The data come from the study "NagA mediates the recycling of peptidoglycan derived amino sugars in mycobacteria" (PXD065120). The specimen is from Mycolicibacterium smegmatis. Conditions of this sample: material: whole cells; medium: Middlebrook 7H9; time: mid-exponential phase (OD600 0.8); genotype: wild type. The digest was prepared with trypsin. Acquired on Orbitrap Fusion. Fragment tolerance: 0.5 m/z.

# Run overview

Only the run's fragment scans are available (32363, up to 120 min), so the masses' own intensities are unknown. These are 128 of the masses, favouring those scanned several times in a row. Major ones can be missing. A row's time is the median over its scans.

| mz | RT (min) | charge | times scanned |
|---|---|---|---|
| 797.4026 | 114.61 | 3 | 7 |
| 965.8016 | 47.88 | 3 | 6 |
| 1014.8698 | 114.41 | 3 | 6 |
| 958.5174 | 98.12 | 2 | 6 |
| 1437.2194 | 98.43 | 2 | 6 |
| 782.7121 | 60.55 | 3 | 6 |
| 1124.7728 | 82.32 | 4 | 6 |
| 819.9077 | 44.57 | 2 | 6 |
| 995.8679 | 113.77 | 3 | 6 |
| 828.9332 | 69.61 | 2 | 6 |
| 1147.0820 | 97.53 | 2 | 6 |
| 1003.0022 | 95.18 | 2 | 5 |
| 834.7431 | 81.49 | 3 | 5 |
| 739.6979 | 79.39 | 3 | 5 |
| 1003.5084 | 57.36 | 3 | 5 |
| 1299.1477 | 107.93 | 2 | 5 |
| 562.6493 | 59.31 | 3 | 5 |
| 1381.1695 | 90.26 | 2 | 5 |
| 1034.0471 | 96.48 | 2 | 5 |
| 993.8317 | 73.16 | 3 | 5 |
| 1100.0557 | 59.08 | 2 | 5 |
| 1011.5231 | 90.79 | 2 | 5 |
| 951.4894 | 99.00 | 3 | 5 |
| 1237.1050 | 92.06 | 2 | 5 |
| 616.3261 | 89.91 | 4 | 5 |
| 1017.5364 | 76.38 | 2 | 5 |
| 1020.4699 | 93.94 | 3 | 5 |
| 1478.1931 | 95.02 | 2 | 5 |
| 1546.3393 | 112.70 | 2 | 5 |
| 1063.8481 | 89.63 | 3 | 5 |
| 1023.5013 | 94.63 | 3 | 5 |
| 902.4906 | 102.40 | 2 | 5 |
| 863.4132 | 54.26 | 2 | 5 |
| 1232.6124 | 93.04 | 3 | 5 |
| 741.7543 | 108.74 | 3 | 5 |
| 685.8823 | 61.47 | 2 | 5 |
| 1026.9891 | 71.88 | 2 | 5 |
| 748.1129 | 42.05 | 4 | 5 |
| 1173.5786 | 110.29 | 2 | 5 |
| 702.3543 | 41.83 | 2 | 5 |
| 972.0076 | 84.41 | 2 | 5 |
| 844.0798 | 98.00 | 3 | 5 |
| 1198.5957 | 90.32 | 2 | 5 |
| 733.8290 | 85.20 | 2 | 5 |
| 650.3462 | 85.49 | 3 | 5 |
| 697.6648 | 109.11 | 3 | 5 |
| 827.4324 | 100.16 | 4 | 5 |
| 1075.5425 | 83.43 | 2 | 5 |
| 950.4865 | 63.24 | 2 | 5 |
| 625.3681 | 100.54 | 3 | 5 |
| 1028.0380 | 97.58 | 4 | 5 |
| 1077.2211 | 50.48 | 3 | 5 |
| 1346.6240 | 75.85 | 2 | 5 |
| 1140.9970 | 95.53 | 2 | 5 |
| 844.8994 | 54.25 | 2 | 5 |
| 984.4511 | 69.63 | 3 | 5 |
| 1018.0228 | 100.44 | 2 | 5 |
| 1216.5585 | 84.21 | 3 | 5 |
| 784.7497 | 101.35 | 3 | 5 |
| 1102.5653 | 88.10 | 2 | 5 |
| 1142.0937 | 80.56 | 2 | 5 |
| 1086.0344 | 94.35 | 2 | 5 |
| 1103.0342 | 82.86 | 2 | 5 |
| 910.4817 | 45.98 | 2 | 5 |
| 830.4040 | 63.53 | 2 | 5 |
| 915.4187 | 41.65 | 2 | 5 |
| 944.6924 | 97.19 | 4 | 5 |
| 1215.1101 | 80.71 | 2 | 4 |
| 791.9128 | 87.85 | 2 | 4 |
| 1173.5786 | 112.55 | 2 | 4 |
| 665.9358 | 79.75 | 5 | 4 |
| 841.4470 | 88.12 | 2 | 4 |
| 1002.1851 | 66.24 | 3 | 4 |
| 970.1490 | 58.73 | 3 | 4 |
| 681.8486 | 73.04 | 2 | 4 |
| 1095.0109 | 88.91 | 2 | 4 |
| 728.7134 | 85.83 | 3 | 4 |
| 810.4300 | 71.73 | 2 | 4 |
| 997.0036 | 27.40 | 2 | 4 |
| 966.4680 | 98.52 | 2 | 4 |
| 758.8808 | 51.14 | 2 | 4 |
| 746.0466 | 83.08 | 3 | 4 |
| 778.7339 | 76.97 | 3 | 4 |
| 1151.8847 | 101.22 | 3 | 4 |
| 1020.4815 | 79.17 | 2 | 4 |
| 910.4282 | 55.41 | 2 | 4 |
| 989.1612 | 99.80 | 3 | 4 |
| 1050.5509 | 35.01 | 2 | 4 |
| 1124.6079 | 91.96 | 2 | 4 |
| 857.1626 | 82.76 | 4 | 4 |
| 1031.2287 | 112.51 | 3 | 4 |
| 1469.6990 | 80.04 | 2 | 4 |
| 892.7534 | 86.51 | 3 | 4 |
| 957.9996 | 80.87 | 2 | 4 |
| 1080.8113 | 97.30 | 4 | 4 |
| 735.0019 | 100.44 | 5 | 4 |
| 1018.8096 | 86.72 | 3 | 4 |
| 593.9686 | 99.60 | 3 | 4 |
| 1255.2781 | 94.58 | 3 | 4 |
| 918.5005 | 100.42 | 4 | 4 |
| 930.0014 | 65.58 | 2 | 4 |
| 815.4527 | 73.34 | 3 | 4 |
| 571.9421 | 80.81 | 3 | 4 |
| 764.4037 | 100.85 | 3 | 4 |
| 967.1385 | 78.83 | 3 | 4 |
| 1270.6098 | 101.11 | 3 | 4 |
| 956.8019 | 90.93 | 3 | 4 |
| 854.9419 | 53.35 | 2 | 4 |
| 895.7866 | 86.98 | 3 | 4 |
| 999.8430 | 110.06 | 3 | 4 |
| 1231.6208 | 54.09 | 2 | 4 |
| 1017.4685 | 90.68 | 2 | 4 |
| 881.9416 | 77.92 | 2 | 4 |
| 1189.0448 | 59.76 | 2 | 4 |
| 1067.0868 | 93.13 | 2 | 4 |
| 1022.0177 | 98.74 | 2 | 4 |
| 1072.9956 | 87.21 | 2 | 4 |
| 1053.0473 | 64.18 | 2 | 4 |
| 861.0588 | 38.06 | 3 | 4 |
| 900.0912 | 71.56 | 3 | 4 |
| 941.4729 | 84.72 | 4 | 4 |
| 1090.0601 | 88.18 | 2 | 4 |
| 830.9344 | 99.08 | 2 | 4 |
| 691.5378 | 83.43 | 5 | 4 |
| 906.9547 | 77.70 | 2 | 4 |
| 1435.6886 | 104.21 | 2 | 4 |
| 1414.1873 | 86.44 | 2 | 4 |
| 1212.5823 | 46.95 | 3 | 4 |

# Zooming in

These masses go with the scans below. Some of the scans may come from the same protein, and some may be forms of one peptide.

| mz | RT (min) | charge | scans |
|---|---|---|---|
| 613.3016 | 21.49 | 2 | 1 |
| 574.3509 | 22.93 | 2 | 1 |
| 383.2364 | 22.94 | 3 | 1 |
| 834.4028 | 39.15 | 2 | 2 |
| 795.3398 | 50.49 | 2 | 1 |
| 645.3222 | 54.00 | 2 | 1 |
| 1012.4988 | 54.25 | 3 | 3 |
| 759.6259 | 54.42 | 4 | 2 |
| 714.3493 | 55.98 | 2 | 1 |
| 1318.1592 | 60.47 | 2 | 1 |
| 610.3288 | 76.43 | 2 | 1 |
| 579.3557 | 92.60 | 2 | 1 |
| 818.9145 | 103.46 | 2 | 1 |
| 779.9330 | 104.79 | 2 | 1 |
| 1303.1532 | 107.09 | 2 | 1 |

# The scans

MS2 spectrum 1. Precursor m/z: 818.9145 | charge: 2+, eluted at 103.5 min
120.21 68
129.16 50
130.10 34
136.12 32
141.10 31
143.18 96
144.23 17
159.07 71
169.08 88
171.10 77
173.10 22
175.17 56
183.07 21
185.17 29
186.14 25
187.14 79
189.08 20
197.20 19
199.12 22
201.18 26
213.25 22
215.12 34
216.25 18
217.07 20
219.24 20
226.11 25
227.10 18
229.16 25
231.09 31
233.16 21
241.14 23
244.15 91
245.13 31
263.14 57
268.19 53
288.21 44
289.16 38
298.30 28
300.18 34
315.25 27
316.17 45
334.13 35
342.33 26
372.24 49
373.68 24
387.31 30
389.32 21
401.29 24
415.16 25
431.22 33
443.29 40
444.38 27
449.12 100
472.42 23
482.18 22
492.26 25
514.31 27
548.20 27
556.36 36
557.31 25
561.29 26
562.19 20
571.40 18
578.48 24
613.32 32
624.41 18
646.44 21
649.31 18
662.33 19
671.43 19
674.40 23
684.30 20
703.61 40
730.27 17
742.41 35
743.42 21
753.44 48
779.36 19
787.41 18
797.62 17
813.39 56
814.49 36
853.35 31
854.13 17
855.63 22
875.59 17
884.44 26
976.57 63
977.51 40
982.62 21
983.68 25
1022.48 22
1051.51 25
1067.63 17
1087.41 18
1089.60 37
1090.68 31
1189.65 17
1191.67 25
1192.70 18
Peptide call: DAFDVLYAEGLAGAPK (prob. 99%)
From: Polysaccharide deacetylase family protein (MSMEG_5728, A0R473)
Fragment annotation: 449.12 -> b4 | 244.15 -> y2 | 169.08 -> b2-H2O | 187.14 -> b2 | 159.07 -> a2 | 120.21 -> immonium F | 976.57 -> y10 | 813.39 -> y9 | 129.16 -> y1-H2O | 372.24 -> y4 | 316.17 -> b3-H2O | 977.51 -> y10 iso1 | 443.29 -> y5 | 1089.60 -> y11 | 814.49 -> y9 iso1 | 556.36 -> y6 | 334.13 -> b3 | 742.41 -> y8 | 431.22 -> b4-H2O | 613.32 -> y7 | 136.12 -> immonium Y | 1090.68 -> y11 iso1 | 548.20 -> b5 | 315.25 -> y3 | 226.11 -> y2-H2O | 743.42 -> y8 iso1

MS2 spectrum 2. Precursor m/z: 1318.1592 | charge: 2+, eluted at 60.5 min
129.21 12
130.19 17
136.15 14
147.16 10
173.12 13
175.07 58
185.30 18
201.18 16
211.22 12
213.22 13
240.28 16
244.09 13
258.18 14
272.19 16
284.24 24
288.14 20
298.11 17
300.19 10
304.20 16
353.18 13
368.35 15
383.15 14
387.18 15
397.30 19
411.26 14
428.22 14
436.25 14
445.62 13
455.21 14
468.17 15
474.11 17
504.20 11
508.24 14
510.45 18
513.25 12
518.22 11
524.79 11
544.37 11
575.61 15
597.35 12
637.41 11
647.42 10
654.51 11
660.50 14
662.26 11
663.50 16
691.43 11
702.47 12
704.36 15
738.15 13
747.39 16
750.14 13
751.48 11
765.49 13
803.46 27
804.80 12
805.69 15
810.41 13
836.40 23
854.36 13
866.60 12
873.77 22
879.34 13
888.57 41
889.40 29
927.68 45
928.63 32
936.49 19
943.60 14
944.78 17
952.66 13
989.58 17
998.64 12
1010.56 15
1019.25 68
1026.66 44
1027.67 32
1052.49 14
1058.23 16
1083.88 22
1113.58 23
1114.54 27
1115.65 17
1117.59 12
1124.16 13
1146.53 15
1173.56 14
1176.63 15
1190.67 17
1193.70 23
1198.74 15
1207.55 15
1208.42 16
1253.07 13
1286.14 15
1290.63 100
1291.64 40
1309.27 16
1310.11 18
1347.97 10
Peptide call: VLAADEPLSLQAHPSAAQAQEGFER (prob. 99%)
From: mannose-6-phosphate isomerase (manA, I7G517)
Fragment annotation: 1290.63 -> y12 | 1019.25 -> y19 2+ | 175.07 -> y1 | 1291.64 -> y12 iso1 | 284.24 -> b3 | 1193.70 -> y11 | 836.40 -> y7 | 1190.67 -> b12-H2O | 747.39 -> y6-H2O | 1309.27 -> precursor-H2O 2+ | 304.20 -> y2 | 1176.63 -> y22 2+ or y11-NH3 | 508.24 -> y4 | 765.49 -> y6 or b15 2+ | 213.22 -> b2 | 637.41 -> y5

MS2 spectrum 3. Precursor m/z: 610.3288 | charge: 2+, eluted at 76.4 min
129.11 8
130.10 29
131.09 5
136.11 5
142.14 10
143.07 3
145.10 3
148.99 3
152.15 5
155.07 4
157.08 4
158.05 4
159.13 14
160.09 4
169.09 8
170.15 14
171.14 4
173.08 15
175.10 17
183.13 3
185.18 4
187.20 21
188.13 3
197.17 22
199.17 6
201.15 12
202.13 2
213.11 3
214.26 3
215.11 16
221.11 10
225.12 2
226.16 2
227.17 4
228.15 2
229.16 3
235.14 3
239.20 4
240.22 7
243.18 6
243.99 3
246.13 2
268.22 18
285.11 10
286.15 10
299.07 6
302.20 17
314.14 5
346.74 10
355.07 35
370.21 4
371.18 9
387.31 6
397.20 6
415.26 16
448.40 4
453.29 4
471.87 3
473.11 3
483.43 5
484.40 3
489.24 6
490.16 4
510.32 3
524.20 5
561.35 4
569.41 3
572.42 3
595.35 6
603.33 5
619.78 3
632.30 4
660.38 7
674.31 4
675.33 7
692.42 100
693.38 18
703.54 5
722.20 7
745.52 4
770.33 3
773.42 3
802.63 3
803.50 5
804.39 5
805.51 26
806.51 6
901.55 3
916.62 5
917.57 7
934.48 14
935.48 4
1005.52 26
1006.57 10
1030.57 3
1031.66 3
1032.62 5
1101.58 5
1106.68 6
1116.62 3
Peptide call: LTAELPAAMFR (prob. 99%)
From: mannose-6-phosphate isomerase (manA, I7G517)
Fragment annotation: 692.42 -> y6 | 805.51 -> y7 | 1005.52 -> y9 | 197.17 -> b2-H2O | 187.20 -> a2 | 268.22 -> b3-H2O | 693.38 -> y6 iso1 | 175.10 -> y1 | 215.11 -> b2 | 415.26 -> b4 | 934.48 -> y8 | 346.74 -> y6 2+ | 1006.57 -> y9 iso1 | 286.15 -> b3 | 675.33 -> y6-NH3 | 387.31 -> a4 | 397.20 -> b4-H2O | 595.35 -> y5 | 806.51 -> y7 iso1 | 524.20 -> y4 | 935.48 -> y8 iso1 | 158.05 -> y1-NH3 | 157.08 -> y1-H2O | 453.29 -> y3 | 510.32 -> b5-H2O

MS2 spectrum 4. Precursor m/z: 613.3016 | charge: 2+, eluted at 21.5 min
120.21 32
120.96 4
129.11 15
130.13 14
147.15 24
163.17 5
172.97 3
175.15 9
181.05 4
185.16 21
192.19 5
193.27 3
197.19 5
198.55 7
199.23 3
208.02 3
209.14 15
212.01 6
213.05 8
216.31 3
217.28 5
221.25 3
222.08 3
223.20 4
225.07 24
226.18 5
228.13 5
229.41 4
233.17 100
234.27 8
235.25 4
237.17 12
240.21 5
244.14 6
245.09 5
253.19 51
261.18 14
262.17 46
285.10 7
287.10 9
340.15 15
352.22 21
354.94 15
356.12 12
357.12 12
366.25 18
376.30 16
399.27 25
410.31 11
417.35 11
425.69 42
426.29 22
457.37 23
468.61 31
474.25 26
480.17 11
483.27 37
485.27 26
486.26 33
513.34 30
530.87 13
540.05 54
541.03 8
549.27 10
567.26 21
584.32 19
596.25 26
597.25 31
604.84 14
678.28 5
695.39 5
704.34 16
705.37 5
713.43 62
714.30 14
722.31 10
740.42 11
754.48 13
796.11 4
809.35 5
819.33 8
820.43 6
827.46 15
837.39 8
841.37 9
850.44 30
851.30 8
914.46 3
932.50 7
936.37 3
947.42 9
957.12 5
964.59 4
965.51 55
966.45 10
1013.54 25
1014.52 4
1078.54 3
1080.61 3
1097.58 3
Peptide call: FLDHVQSHDK (prob. 99%)
From: Polysaccharide deacetylase family protein (MSMEG_5728, A0R473)
Fragment annotation: 233.17 -> a2 | 713.43 -> y6 | 965.51 -> y8 | 540.05 -> y9 2+ | 262.17 -> y2 | 425.69 -> y7 2+ | 483.27 -> y8 2+ | 486.26 -> y4 | 513.34 -> b4 | 850.44 -> y7 | 485.27 -> a4 | 399.27 -> y3 | 147.15 -> y1 | 584.32 -> a5 | 376.30 -> b3 | 129.11 -> y1-H2O | 827.46 -> b7 | 261.18 -> b2 | 714.30 -> y6 iso1 | 740.42 -> b6 | 966.45 -> y8 iso1 | 722.31 -> b6-H2O | 947.42 -> b8-NH3 or y8-H2O | 851.30 -> y7 iso1 | 809.35 -> b7-H2O | 695.39 -> y6-H2O | 964.59 -> b8 | 1078.54 -> y9

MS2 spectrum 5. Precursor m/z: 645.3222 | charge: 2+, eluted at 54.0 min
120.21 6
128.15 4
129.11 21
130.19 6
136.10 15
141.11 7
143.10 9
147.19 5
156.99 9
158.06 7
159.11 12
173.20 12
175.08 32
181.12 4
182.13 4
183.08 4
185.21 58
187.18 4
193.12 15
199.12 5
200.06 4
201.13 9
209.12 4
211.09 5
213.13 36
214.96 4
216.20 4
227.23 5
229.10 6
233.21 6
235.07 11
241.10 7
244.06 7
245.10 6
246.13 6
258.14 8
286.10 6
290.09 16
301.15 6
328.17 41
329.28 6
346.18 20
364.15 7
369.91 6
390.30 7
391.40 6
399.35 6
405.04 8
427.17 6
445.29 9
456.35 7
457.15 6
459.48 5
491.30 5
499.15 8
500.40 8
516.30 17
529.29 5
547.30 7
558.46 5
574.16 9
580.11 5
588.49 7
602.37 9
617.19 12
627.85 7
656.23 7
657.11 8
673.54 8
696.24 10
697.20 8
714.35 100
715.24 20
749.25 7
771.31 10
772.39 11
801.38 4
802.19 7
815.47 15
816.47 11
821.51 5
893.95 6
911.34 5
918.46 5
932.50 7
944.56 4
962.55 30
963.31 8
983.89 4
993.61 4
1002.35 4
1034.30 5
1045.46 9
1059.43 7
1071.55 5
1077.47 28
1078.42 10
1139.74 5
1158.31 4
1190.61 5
Peptide call: VLDFTPTPEDR (prob. 99%)
From: mannose-6-phosphate isomerase (manA, I7G517)
Fragment annotation: 714.35 -> y6 | 185.21 -> a2 | 328.17 -> b3 | 213.13 -> b2 | 175.08 -> y1 | 962.55 -> y8 | 1077.47 -> y9 | 715.24 -> y6 iso1 | 516.30 -> y4 | 290.09 -> y2 | 815.47 -> y7 | 617.19 -> y5 | 1078.42 -> y9 iso1 | 696.24 -> y6-H2O | 1059.43 -> y9-H2O | 120.21 -> immonium F | 1190.61 -> y10

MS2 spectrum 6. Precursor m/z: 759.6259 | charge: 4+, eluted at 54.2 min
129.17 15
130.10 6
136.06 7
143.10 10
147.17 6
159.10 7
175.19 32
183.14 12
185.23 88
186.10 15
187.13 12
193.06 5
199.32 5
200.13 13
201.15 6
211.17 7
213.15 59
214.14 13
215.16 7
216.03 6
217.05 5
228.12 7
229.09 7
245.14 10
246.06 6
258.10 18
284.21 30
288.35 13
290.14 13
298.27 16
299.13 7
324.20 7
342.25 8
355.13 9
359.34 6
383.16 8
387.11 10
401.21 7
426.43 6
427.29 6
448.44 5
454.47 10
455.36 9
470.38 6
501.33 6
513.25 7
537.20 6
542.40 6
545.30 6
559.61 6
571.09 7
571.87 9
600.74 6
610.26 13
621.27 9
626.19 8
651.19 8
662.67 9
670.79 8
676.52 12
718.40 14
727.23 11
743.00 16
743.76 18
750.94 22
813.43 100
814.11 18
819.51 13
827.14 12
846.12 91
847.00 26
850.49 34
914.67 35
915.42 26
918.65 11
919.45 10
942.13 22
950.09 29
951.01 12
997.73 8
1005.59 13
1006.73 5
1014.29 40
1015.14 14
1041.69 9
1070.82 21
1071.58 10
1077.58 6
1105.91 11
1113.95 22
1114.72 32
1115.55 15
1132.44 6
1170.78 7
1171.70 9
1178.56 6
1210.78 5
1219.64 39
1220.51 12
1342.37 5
Compared with scan 2, this peptide measures about 400.17 Da heavier. Shared peaks include scan 2's b2, b3 and y1.
Peptide call: VLAADEPLSLQAHPSAAQAQEGFEREDR (prob. 99%)
From: mannose-6-phosphate isomerase (manA, I7G517)
Fragment annotation: 813.43 -> y22 3+ | 846.12 -> y15 2+ | 185.23 -> a2 | 213.15 -> b2 | 1014.29 -> y18 2+ | 914.67 -> y16 2+ | 175.19 -> y1 | 284.21 -> b3 | 950.09 -> y17 2+ | 1113.95 -> y20 2+ | 1070.82 -> y19 2+ | 718.40 -> y12 2+ | 610.26 -> y16 3+ | 290.14 -> y2 | 288.35 -> y4 2+ | 676.52 -> y18 3+ | 355.13 -> b4 | 1170.78 -> y21 2+ | 401.21 -> y3-H2O | 426.43 -> y6 2+ | 470.38 -> b5

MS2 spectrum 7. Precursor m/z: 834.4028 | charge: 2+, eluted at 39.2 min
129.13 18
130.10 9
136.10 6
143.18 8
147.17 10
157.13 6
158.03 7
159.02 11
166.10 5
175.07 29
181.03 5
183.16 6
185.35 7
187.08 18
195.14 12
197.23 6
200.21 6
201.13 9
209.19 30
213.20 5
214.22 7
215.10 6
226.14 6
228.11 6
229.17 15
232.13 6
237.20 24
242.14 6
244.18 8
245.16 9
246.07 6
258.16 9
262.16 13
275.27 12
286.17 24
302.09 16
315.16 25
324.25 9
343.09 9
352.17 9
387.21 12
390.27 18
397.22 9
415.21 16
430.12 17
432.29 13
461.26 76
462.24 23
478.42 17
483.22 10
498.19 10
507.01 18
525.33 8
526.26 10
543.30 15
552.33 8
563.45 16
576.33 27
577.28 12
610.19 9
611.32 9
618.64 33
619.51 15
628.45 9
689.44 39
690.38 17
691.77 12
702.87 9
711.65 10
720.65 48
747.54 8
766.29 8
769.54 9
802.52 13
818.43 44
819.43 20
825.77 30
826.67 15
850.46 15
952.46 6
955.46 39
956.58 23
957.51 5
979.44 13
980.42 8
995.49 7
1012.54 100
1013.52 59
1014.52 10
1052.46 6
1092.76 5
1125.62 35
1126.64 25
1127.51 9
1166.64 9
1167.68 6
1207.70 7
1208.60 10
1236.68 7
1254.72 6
Peptide call: LDGEQLGHEIDAQSR (prob. 99%)
From: mannose-6-phosphate isomerase (manA, I7G517)
Fragment annotation: 1012.54 -> y9 | 461.26 -> y4 | 1013.52 -> y9 iso1 | 720.65 -> y13 2+ | 818.43 -> y7 | 689.44 -> y6 | 955.46 -> y8 | 1125.62 -> y10 | 175.07 -> y1 | 576.33 -> y5 | 1126.64 -> y10 iso1 | 286.17 -> b3 | 462.24 -> y4 iso1 | 956.58 -> y8 iso1 | 819.43 -> y7 iso1 | 390.27 -> y3 | 507.01 -> y9 2+ | 690.38 -> y6 iso1 | 478.42 -> y8 2+ | 415.21 -> b4 | 563.45 -> y10 2+ | 229.17 -> b2 | 543.30 -> b5 | 850.46 -> b8 | 979.44 -> b9 | 262.16 -> y2 | 387.21 -> a4 | 577.28 -> y5 iso1 | 526.26 -> b5-NH3 | 628.45 -> a6 | 201.13 -> a2 | 397.22 -> b4-H2O | 258.16 -> a3 | 245.16 -> y2-NH3 | 980.42 -> b9 iso1 | 525.33 -> b5-H2O | 244.18 -> y2-H2O | 995.49 -> y9-NH3 | 1236.68 -> y11-NH3 | 1207.70 -> b11 | 157.13 -> y1-H2O | 1092.76 -> b10

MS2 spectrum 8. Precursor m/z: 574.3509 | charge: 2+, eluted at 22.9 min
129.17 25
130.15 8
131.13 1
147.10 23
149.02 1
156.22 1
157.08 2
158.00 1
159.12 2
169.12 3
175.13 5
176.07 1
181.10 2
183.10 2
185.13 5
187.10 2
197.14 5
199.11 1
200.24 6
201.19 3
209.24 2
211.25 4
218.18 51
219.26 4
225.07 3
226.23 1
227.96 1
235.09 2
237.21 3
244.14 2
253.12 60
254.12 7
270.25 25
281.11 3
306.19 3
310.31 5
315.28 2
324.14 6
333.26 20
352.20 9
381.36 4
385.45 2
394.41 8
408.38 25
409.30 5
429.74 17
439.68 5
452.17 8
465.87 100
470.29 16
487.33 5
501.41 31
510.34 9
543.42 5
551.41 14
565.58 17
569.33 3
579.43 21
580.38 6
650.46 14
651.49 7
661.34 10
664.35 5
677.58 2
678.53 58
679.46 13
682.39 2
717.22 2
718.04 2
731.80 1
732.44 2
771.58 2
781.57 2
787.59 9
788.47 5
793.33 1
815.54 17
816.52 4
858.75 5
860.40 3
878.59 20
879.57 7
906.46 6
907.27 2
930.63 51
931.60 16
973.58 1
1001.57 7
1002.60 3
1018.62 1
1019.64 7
Peptide call: LRPVIVHDAK (prob. 99%)
From: mannose-6-phosphate isomerase (manA, I7G517)
Fragment annotation: 465.87 -> b8 2+ | 253.12 -> b2-NH3 | 678.53 -> b6 | 218.18 -> y2 | 930.63 -> b8 | 501.41 -> b9 2+ | 408.38 -> b7 2+ | 270.25 -> b2 | 129.17 -> y1-H2O | 147.10 -> y1 | 579.43 -> b5 | 878.59 -> y8 | 333.26 -> y3 | 815.54 -> b7 | 565.58 -> precursor-H2O 2+ | 470.29 -> y4 | 931.60 -> b8 iso1 | 551.41 -> a5 or y5-H2O | 679.46 -> b6 iso1 | 787.59 -> a7 | 879.57 -> y8 iso1 | 1001.57 -> b9 | 580.38 -> b5 iso1 | 200.24 -> y2-H2O | 664.35 -> y6-H2O | 816.52 -> b7 iso1 | 569.33 -> y5 | 1002.60 -> b9 iso1 | 315.28 -> y3-H2O | 682.39 -> y6

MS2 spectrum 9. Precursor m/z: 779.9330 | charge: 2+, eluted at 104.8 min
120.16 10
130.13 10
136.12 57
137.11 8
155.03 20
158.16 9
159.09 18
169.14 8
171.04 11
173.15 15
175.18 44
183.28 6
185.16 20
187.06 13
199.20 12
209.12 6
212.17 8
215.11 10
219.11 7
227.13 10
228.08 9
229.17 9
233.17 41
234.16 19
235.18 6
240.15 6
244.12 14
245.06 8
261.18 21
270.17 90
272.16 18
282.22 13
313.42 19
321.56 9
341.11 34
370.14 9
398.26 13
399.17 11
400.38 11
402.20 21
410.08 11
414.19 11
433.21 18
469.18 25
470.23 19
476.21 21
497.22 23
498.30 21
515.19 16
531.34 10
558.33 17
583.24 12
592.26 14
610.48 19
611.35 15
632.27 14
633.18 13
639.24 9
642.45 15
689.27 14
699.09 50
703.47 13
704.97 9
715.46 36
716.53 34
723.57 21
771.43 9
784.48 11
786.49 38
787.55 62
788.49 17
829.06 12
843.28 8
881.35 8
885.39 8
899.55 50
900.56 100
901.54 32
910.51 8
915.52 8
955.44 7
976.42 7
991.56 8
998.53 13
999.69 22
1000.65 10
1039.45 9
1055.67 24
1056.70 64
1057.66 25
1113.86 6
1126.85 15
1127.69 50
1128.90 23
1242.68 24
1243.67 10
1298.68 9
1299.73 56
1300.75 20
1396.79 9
Peptide call: YPGDAGVLASLLLNR (prob. 99%)
From: mannose-6-phosphate isomerase (manA, I7G517)
Fragment annotation: 899.55 -> y8 | 175.18 -> y1 | 233.17 -> a2 | 786.49 -> y7 | 715.46 -> y6 | 1242.68 -> a13 | 1055.67 -> y10 | 476.21 -> a5 | 402.20 -> y3 | 261.18 -> b2 | 610.48 -> y5-H2O | 433.21 -> b4 | 272.16 -> y2-NH3 | 515.19 -> y4 | 1126.85 -> y11 | 632.27 -> a7 | 998.53 -> y9 | 1298.68 -> y13

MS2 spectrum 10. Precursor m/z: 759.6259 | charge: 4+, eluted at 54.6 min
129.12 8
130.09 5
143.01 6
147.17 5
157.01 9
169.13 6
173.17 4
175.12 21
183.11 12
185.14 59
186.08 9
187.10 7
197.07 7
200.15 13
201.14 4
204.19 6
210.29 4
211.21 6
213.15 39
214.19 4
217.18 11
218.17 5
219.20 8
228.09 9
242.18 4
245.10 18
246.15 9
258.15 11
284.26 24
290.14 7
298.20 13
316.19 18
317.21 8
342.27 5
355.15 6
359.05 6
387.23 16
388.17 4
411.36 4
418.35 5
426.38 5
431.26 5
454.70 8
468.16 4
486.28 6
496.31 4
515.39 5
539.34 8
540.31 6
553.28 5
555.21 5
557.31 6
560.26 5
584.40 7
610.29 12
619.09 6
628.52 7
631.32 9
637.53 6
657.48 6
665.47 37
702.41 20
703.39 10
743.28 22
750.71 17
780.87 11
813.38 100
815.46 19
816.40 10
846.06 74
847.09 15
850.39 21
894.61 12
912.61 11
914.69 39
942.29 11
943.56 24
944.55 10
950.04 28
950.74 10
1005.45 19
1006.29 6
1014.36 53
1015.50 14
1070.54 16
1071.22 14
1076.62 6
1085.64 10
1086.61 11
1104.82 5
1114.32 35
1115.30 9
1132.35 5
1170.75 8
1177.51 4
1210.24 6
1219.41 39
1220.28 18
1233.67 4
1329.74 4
Same precursor as scan 6 and at about the same time. The peaks in common include scan 6's y16 2+, y16 3+, y17 2+, y18 2+, y19 2+, y20 2+, y21 2+ and y22 3+.
Peptide call: VLAADEPLSLQAHPSAAQAQEGFEREDR (prob. 99%)
From: mannose-6-phosphate isomerase (manA, I7G517)
Fragment annotation: 813.38 -> y22 3+ | 846.06 -> y15 2+ | 185.14 -> a2 | 1014.36 -> y18 2+ | 213.15 -> b2 | 1219.41 -> y22 2+ | 914.69 -> y16 2+ | 1114.32 -> y20 2+ | 950.04 -> y17 2+ | 284.26 -> b3 | 743.28 -> y20 3+ | 175.12 -> y1 | 1070.54 -> y19 2+ | 610.29 -> y16 3+ | 894.61 -> y24 3+ | 780.87 -> y21 3+ | 157.01 -> y1-H2O | 1170.75 -> y21 2+ | 290.14 -> y2 | 557.31 -> y4-H2O | 355.15 -> b4 | 426.38 -> y6 2+ | 210.29 -> y3 2+

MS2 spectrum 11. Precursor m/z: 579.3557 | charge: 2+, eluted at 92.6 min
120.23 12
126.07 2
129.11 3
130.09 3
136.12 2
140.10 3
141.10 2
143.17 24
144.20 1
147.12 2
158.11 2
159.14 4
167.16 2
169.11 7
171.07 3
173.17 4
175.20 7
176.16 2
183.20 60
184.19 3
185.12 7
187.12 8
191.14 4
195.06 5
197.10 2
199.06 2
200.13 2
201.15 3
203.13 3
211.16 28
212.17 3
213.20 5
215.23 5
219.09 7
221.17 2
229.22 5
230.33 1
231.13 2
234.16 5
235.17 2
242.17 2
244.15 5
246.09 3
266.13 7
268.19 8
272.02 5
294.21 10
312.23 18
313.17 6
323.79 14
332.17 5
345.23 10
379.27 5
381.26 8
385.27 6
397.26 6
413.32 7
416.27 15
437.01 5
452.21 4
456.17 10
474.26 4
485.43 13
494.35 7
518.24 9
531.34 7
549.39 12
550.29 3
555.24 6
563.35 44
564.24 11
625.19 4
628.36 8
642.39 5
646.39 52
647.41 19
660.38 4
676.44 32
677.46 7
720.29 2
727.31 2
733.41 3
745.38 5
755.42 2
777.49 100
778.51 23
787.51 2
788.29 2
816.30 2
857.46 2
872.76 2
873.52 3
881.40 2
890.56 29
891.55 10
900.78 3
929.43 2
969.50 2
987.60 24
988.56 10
Peptide call: GIPLTIFAVAR (prob. 99%)
From: Polysaccharide deacetylase family protein (MSMEG_5728, A0R473)
Fragment annotation: 777.49 -> y7 | 563.35 -> y5 | 676.44 -> y6 | 890.56 -> y8 | 987.60 -> y9 | 143.17 -> a2 | 778.51 -> y7 iso1 | 416.27 -> y4 | 485.43 -> y9-H2O 2+ | 120.23 -> immonium F | 564.24 -> y5 iso1 | 891.55 -> y8 iso1 | 345.23 -> y3 | 988.56 -> y9 iso1 | 268.19 -> b3 | 381.26 -> b4 | 175.20 -> y1 | 677.46 -> y6 iso1 | 229.22 -> y2-NH3 | 246.09 -> y2 | 873.52 -> y8-NH3 | 171.07 -> b2

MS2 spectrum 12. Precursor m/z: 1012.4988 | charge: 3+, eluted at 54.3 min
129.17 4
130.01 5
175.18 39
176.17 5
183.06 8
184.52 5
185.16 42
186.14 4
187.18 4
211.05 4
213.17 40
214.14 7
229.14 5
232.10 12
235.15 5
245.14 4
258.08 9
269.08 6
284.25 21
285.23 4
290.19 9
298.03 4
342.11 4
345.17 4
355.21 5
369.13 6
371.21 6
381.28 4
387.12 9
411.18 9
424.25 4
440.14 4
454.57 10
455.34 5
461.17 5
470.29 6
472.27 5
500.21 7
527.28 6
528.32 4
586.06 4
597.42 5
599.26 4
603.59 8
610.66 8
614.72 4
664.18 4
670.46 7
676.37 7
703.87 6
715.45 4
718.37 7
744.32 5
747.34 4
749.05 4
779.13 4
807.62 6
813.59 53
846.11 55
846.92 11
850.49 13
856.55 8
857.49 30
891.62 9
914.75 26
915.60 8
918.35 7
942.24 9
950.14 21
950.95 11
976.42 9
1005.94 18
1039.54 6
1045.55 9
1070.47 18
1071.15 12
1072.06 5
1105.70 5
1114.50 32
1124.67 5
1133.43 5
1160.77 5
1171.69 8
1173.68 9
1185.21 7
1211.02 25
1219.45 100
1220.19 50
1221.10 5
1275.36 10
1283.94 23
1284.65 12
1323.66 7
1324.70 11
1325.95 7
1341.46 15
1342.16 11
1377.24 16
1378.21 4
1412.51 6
The same neutral mass as scan 6, at another charge and at about the same time. Recurring here: scan 6's b4, b5, y1, y2, y15 2+, y16 2+, y17 2+ and y19 2+.
Peptide call: VLAADEPLSLQAHPSAAQAQEGFEREDR (prob. 99%)
From: mannose-6-phosphate isomerase (manA, I7G517)
Fragment annotation: 1219.45 -> y22 2+ | 846.11 -> y15 2+ | 185.16 -> a2 | 213.17 -> b2 | 175.18 -> y1 | 1114.50 -> y20 2+ | 914.75 -> y16 2+ | 1283.94 -> y23 2+ | 950.14 -> y17 2+ | 284.25 -> b3 | 1070.47 -> y19 2+ | 1341.46 -> y24 2+ | 290.19 -> y2 | 891.62 -> b18-H2O 2+ or y7-NH3 | 1412.51 -> y26 2+ | 470.29 -> b5 | 355.21 -> b4 | 599.26 -> b6

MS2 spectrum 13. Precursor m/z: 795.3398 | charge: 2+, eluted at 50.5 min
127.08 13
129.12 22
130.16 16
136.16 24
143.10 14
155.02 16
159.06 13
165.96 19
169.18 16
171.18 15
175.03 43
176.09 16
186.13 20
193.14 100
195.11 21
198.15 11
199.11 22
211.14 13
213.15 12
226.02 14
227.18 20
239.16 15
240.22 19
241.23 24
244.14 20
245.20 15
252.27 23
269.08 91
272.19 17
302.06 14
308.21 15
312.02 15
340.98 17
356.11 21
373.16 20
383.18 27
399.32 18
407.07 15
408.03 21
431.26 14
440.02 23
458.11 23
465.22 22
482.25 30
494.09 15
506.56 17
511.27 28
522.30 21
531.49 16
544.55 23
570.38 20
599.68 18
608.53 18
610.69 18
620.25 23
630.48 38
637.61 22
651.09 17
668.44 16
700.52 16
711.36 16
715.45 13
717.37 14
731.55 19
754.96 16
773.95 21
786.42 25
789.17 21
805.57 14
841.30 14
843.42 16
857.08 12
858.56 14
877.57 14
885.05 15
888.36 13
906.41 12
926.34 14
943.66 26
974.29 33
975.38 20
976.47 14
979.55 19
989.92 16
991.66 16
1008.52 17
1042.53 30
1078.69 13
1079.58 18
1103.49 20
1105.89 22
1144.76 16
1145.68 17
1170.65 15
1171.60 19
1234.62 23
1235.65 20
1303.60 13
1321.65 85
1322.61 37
Peptide call: HMSMESLYEYGSR (prob. 99%)
From: Polysaccharide deacetylase family protein (MSMEG_5728, A0R473)
Fragment annotation: 269.08 -> b2 | 1321.65 -> y11 | 175.03 -> y1 | 1322.61 -> y11 iso1 | 974.29 -> y8 | 482.25 -> y4 | 786.42 -> precursor-H2O 2+ | 241.23 -> a2 | 136.16 -> immonium Y | 1234.62 -> y10 | 465.22 -> y4-NH3 | 356.11 -> b3 | 244.14 -> y2-H2O | 1235.65 -> y10 iso1 | 975.38 -> y8 iso1 | 1103.49 -> y9 | 979.55 -> b8

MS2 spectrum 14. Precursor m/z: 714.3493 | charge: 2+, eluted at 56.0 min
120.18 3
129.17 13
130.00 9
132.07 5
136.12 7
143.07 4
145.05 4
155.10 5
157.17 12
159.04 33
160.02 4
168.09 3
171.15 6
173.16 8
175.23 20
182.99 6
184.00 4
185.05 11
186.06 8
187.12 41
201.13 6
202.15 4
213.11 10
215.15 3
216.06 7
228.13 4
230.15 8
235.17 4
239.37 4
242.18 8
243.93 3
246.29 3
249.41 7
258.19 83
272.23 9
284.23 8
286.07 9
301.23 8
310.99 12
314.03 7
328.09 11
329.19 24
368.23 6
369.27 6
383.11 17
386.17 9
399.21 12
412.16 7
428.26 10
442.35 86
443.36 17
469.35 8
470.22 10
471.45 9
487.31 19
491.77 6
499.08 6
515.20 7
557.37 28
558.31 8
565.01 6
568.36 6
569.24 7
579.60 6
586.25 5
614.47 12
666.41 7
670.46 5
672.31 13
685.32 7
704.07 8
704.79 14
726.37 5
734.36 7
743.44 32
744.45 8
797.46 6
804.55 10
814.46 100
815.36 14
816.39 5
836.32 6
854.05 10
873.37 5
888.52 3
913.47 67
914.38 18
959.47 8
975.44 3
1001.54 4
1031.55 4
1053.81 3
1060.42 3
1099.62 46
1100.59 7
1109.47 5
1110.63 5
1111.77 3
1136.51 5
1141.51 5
Peptide call: GEAAWVAADDGPIR (prob. 99%)
From: mannose-6-phosphate isomerase (manA, I7G517)
Fragment annotation: 814.46 -> y8 | 442.35 -> y4 | 258.19 -> b3 | 913.47 -> y9 | 1099.62 -> y10 | 187.12 -> b2 | 743.44 -> y7 | 557.37 -> y5 | 329.19 -> b4 | 175.23 -> y1 | 487.31 -> a5 | 914.38 -> y9 iso1 | 443.36 -> y4 iso1 | 815.36 -> y8 iso1 | 672.31 -> y6 | 614.47 -> b6 | 157.17 -> y1-H2O | 301.23 -> a4 | 230.15 -> a3 | 744.45 -> y7 iso1 | 558.31 -> y5 iso1 | 515.20 -> b5 | 685.32 -> b7 | 1100.59 -> y10 iso1 | 797.46 -> y8-NH3 | 726.37 -> y7-NH3

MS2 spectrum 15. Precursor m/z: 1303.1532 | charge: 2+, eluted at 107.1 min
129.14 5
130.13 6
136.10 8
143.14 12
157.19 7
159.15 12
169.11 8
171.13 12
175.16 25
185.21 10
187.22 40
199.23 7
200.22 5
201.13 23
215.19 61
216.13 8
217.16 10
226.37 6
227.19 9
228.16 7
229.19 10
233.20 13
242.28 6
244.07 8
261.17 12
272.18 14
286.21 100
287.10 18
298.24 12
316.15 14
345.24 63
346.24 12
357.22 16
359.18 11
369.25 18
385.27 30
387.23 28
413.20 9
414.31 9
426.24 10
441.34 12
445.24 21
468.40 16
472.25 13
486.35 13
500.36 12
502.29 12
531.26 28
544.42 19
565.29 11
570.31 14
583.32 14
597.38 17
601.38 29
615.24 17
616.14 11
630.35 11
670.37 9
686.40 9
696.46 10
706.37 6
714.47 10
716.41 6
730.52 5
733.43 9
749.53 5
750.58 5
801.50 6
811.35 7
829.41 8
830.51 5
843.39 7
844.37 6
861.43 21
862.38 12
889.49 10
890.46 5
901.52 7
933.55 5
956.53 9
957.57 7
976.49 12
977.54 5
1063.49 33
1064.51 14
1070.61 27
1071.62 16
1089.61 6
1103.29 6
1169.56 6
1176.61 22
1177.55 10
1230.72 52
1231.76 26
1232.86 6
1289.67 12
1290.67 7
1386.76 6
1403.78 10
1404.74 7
Peptide call: TLAVTDLDPYINLLSDQSDADGLR (prob. 99%)
From: mannose-6-phosphate isomerase (manA, I7G517)
Fragment annotation: 286.21 -> b3 | 345.24 -> y3 | 215.19 -> b2 | 187.22 -> a2 | 1063.49 -> y10 | 385.27 -> b4 | 601.38 -> b6 | 531.26 -> y5 | 175.16 -> y1 | 1176.61 -> y11 | 861.43 -> y8 | 357.22 -> a4 | 468.40 -> b5-H2O | 1064.51 -> y10 iso1 | 583.32 -> b6-H2O | 486.35 -> b5 | 862.38 -> y8 iso1 | 976.49 -> y9 | 1289.67 -> y12 | 696.46 -> b7-H2O | 1403.78 -> y13 | 1177.55 -> y11 iso1 | 714.47 -> b7 | 733.43 -> y7 | 686.40 -> a7 | 829.41 -> b8 | 136.10 -> immonium Y | 1404.74 -> y13 iso1 | 843.39 -> y8-H2O | 811.35 -> b8-H2O | 157.19 -> y1-H2O | 1290.67 -> y12 iso1 | 1386.76 -> y13-NH3 | 801.50 -> a8 | 1089.61 -> b10 | 716.41 -> y7-NH3 | 977.54 -> y9 iso1 | 830.51 -> b8 iso1

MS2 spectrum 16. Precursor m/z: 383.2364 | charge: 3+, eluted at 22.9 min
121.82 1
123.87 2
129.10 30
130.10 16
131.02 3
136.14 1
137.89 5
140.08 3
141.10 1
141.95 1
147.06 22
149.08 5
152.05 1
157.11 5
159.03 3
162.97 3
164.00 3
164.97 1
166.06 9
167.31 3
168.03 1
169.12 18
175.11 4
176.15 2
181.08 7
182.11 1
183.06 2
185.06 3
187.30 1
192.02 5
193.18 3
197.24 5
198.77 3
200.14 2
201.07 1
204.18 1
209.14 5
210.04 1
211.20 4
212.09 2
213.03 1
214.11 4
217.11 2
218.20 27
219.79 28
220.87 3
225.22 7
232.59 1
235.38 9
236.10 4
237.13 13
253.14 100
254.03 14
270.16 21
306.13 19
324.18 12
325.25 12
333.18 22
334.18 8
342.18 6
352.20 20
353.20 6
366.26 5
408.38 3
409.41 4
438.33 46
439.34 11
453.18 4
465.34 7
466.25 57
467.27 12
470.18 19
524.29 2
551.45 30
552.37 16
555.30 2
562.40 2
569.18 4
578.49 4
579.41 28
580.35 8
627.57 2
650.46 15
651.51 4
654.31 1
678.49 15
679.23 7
The same neutral mass as scan 8, in a different charge state and at about the same time. Shared peaks include scan 8's b2, b5, b6, b7 2+, y1, y2, y3 and y4.
Peptide call: LRPVIVHDAK (prob. 99%)
From: mannose-6-phosphate isomerase (manA, I7G517)
Fragment annotation: 253.14 -> b2-NH3 | 466.25 -> b4 | 438.33 -> a4 | 129.10 -> y1-H2O | 579.41 -> b5 | 218.20 -> y2 | 147.06 -> y1 | 333.18 -> y3 | 270.16 -> b2 | 470.18 -> y4 | 678.49 -> b6 | 467.27 -> b4 iso1 | 580.35 -> b5 iso1 | 453.18 -> y4-NH3 | 408.38 -> b7 2+

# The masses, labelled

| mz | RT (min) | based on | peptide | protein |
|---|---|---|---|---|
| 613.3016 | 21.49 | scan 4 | FLDHVQSHDK | Polysaccharide deacetylase family protein (A0R473) |
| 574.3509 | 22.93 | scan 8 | LRPVIVHDAK | manA |
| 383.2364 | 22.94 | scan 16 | LRPVIVHDAK | manA |
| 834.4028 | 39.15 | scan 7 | LDGEQLGHEIDAQSR | manA |
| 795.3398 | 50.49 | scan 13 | HMSMESLYEYGSR | Polysaccharide deacetylase family protein (A0R473) |
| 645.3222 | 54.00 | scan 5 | VLDFTPTPEDR | manA |
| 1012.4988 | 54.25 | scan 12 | VLAADEPLSLQAHPSAAQAQEGFEREDR | manA |
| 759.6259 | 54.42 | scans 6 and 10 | VLAADEPLSLQAHPSAAQAQEGFEREDR | manA |
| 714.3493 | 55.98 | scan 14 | GEAAWVAADDGPIR | manA |
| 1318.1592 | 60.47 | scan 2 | VLAADEPLSLQAHPSAAQAQEGFER | manA |
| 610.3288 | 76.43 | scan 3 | LTAELPAAMFR | manA |
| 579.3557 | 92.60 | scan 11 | GIPLTIFAVAR | Polysaccharide deacetylase family protein (A0R473) |
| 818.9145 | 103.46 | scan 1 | DAFDVLYAEGLAGAPK | Polysaccharide deacetylase family protein (A0R473) |
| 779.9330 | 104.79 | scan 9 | YPGDAGVLASLLLNR | manA |
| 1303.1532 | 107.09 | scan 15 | TLAVTDLDPYINLLSDQSDADGLR | manA |

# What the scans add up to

- Scans 1, 4, 11 and 13: 4 peptides of Polysaccharide deacetylase family protein (MSMEG_5728, A0R473). These scans cover residues 65-77, 91-101, 233-248 and 271-280 of its 299 residues.
- Scans 2, 3, 5, 6, 7, 8, 9, 10, 12, 14, 15 and 16: 9 peptides of mannose-6-phosphate isomerase (manA, I7G517). These scans cover residues 87-114, 160-183, 233-247, 299-319, 337-351 and 379-403 of its 408 residues.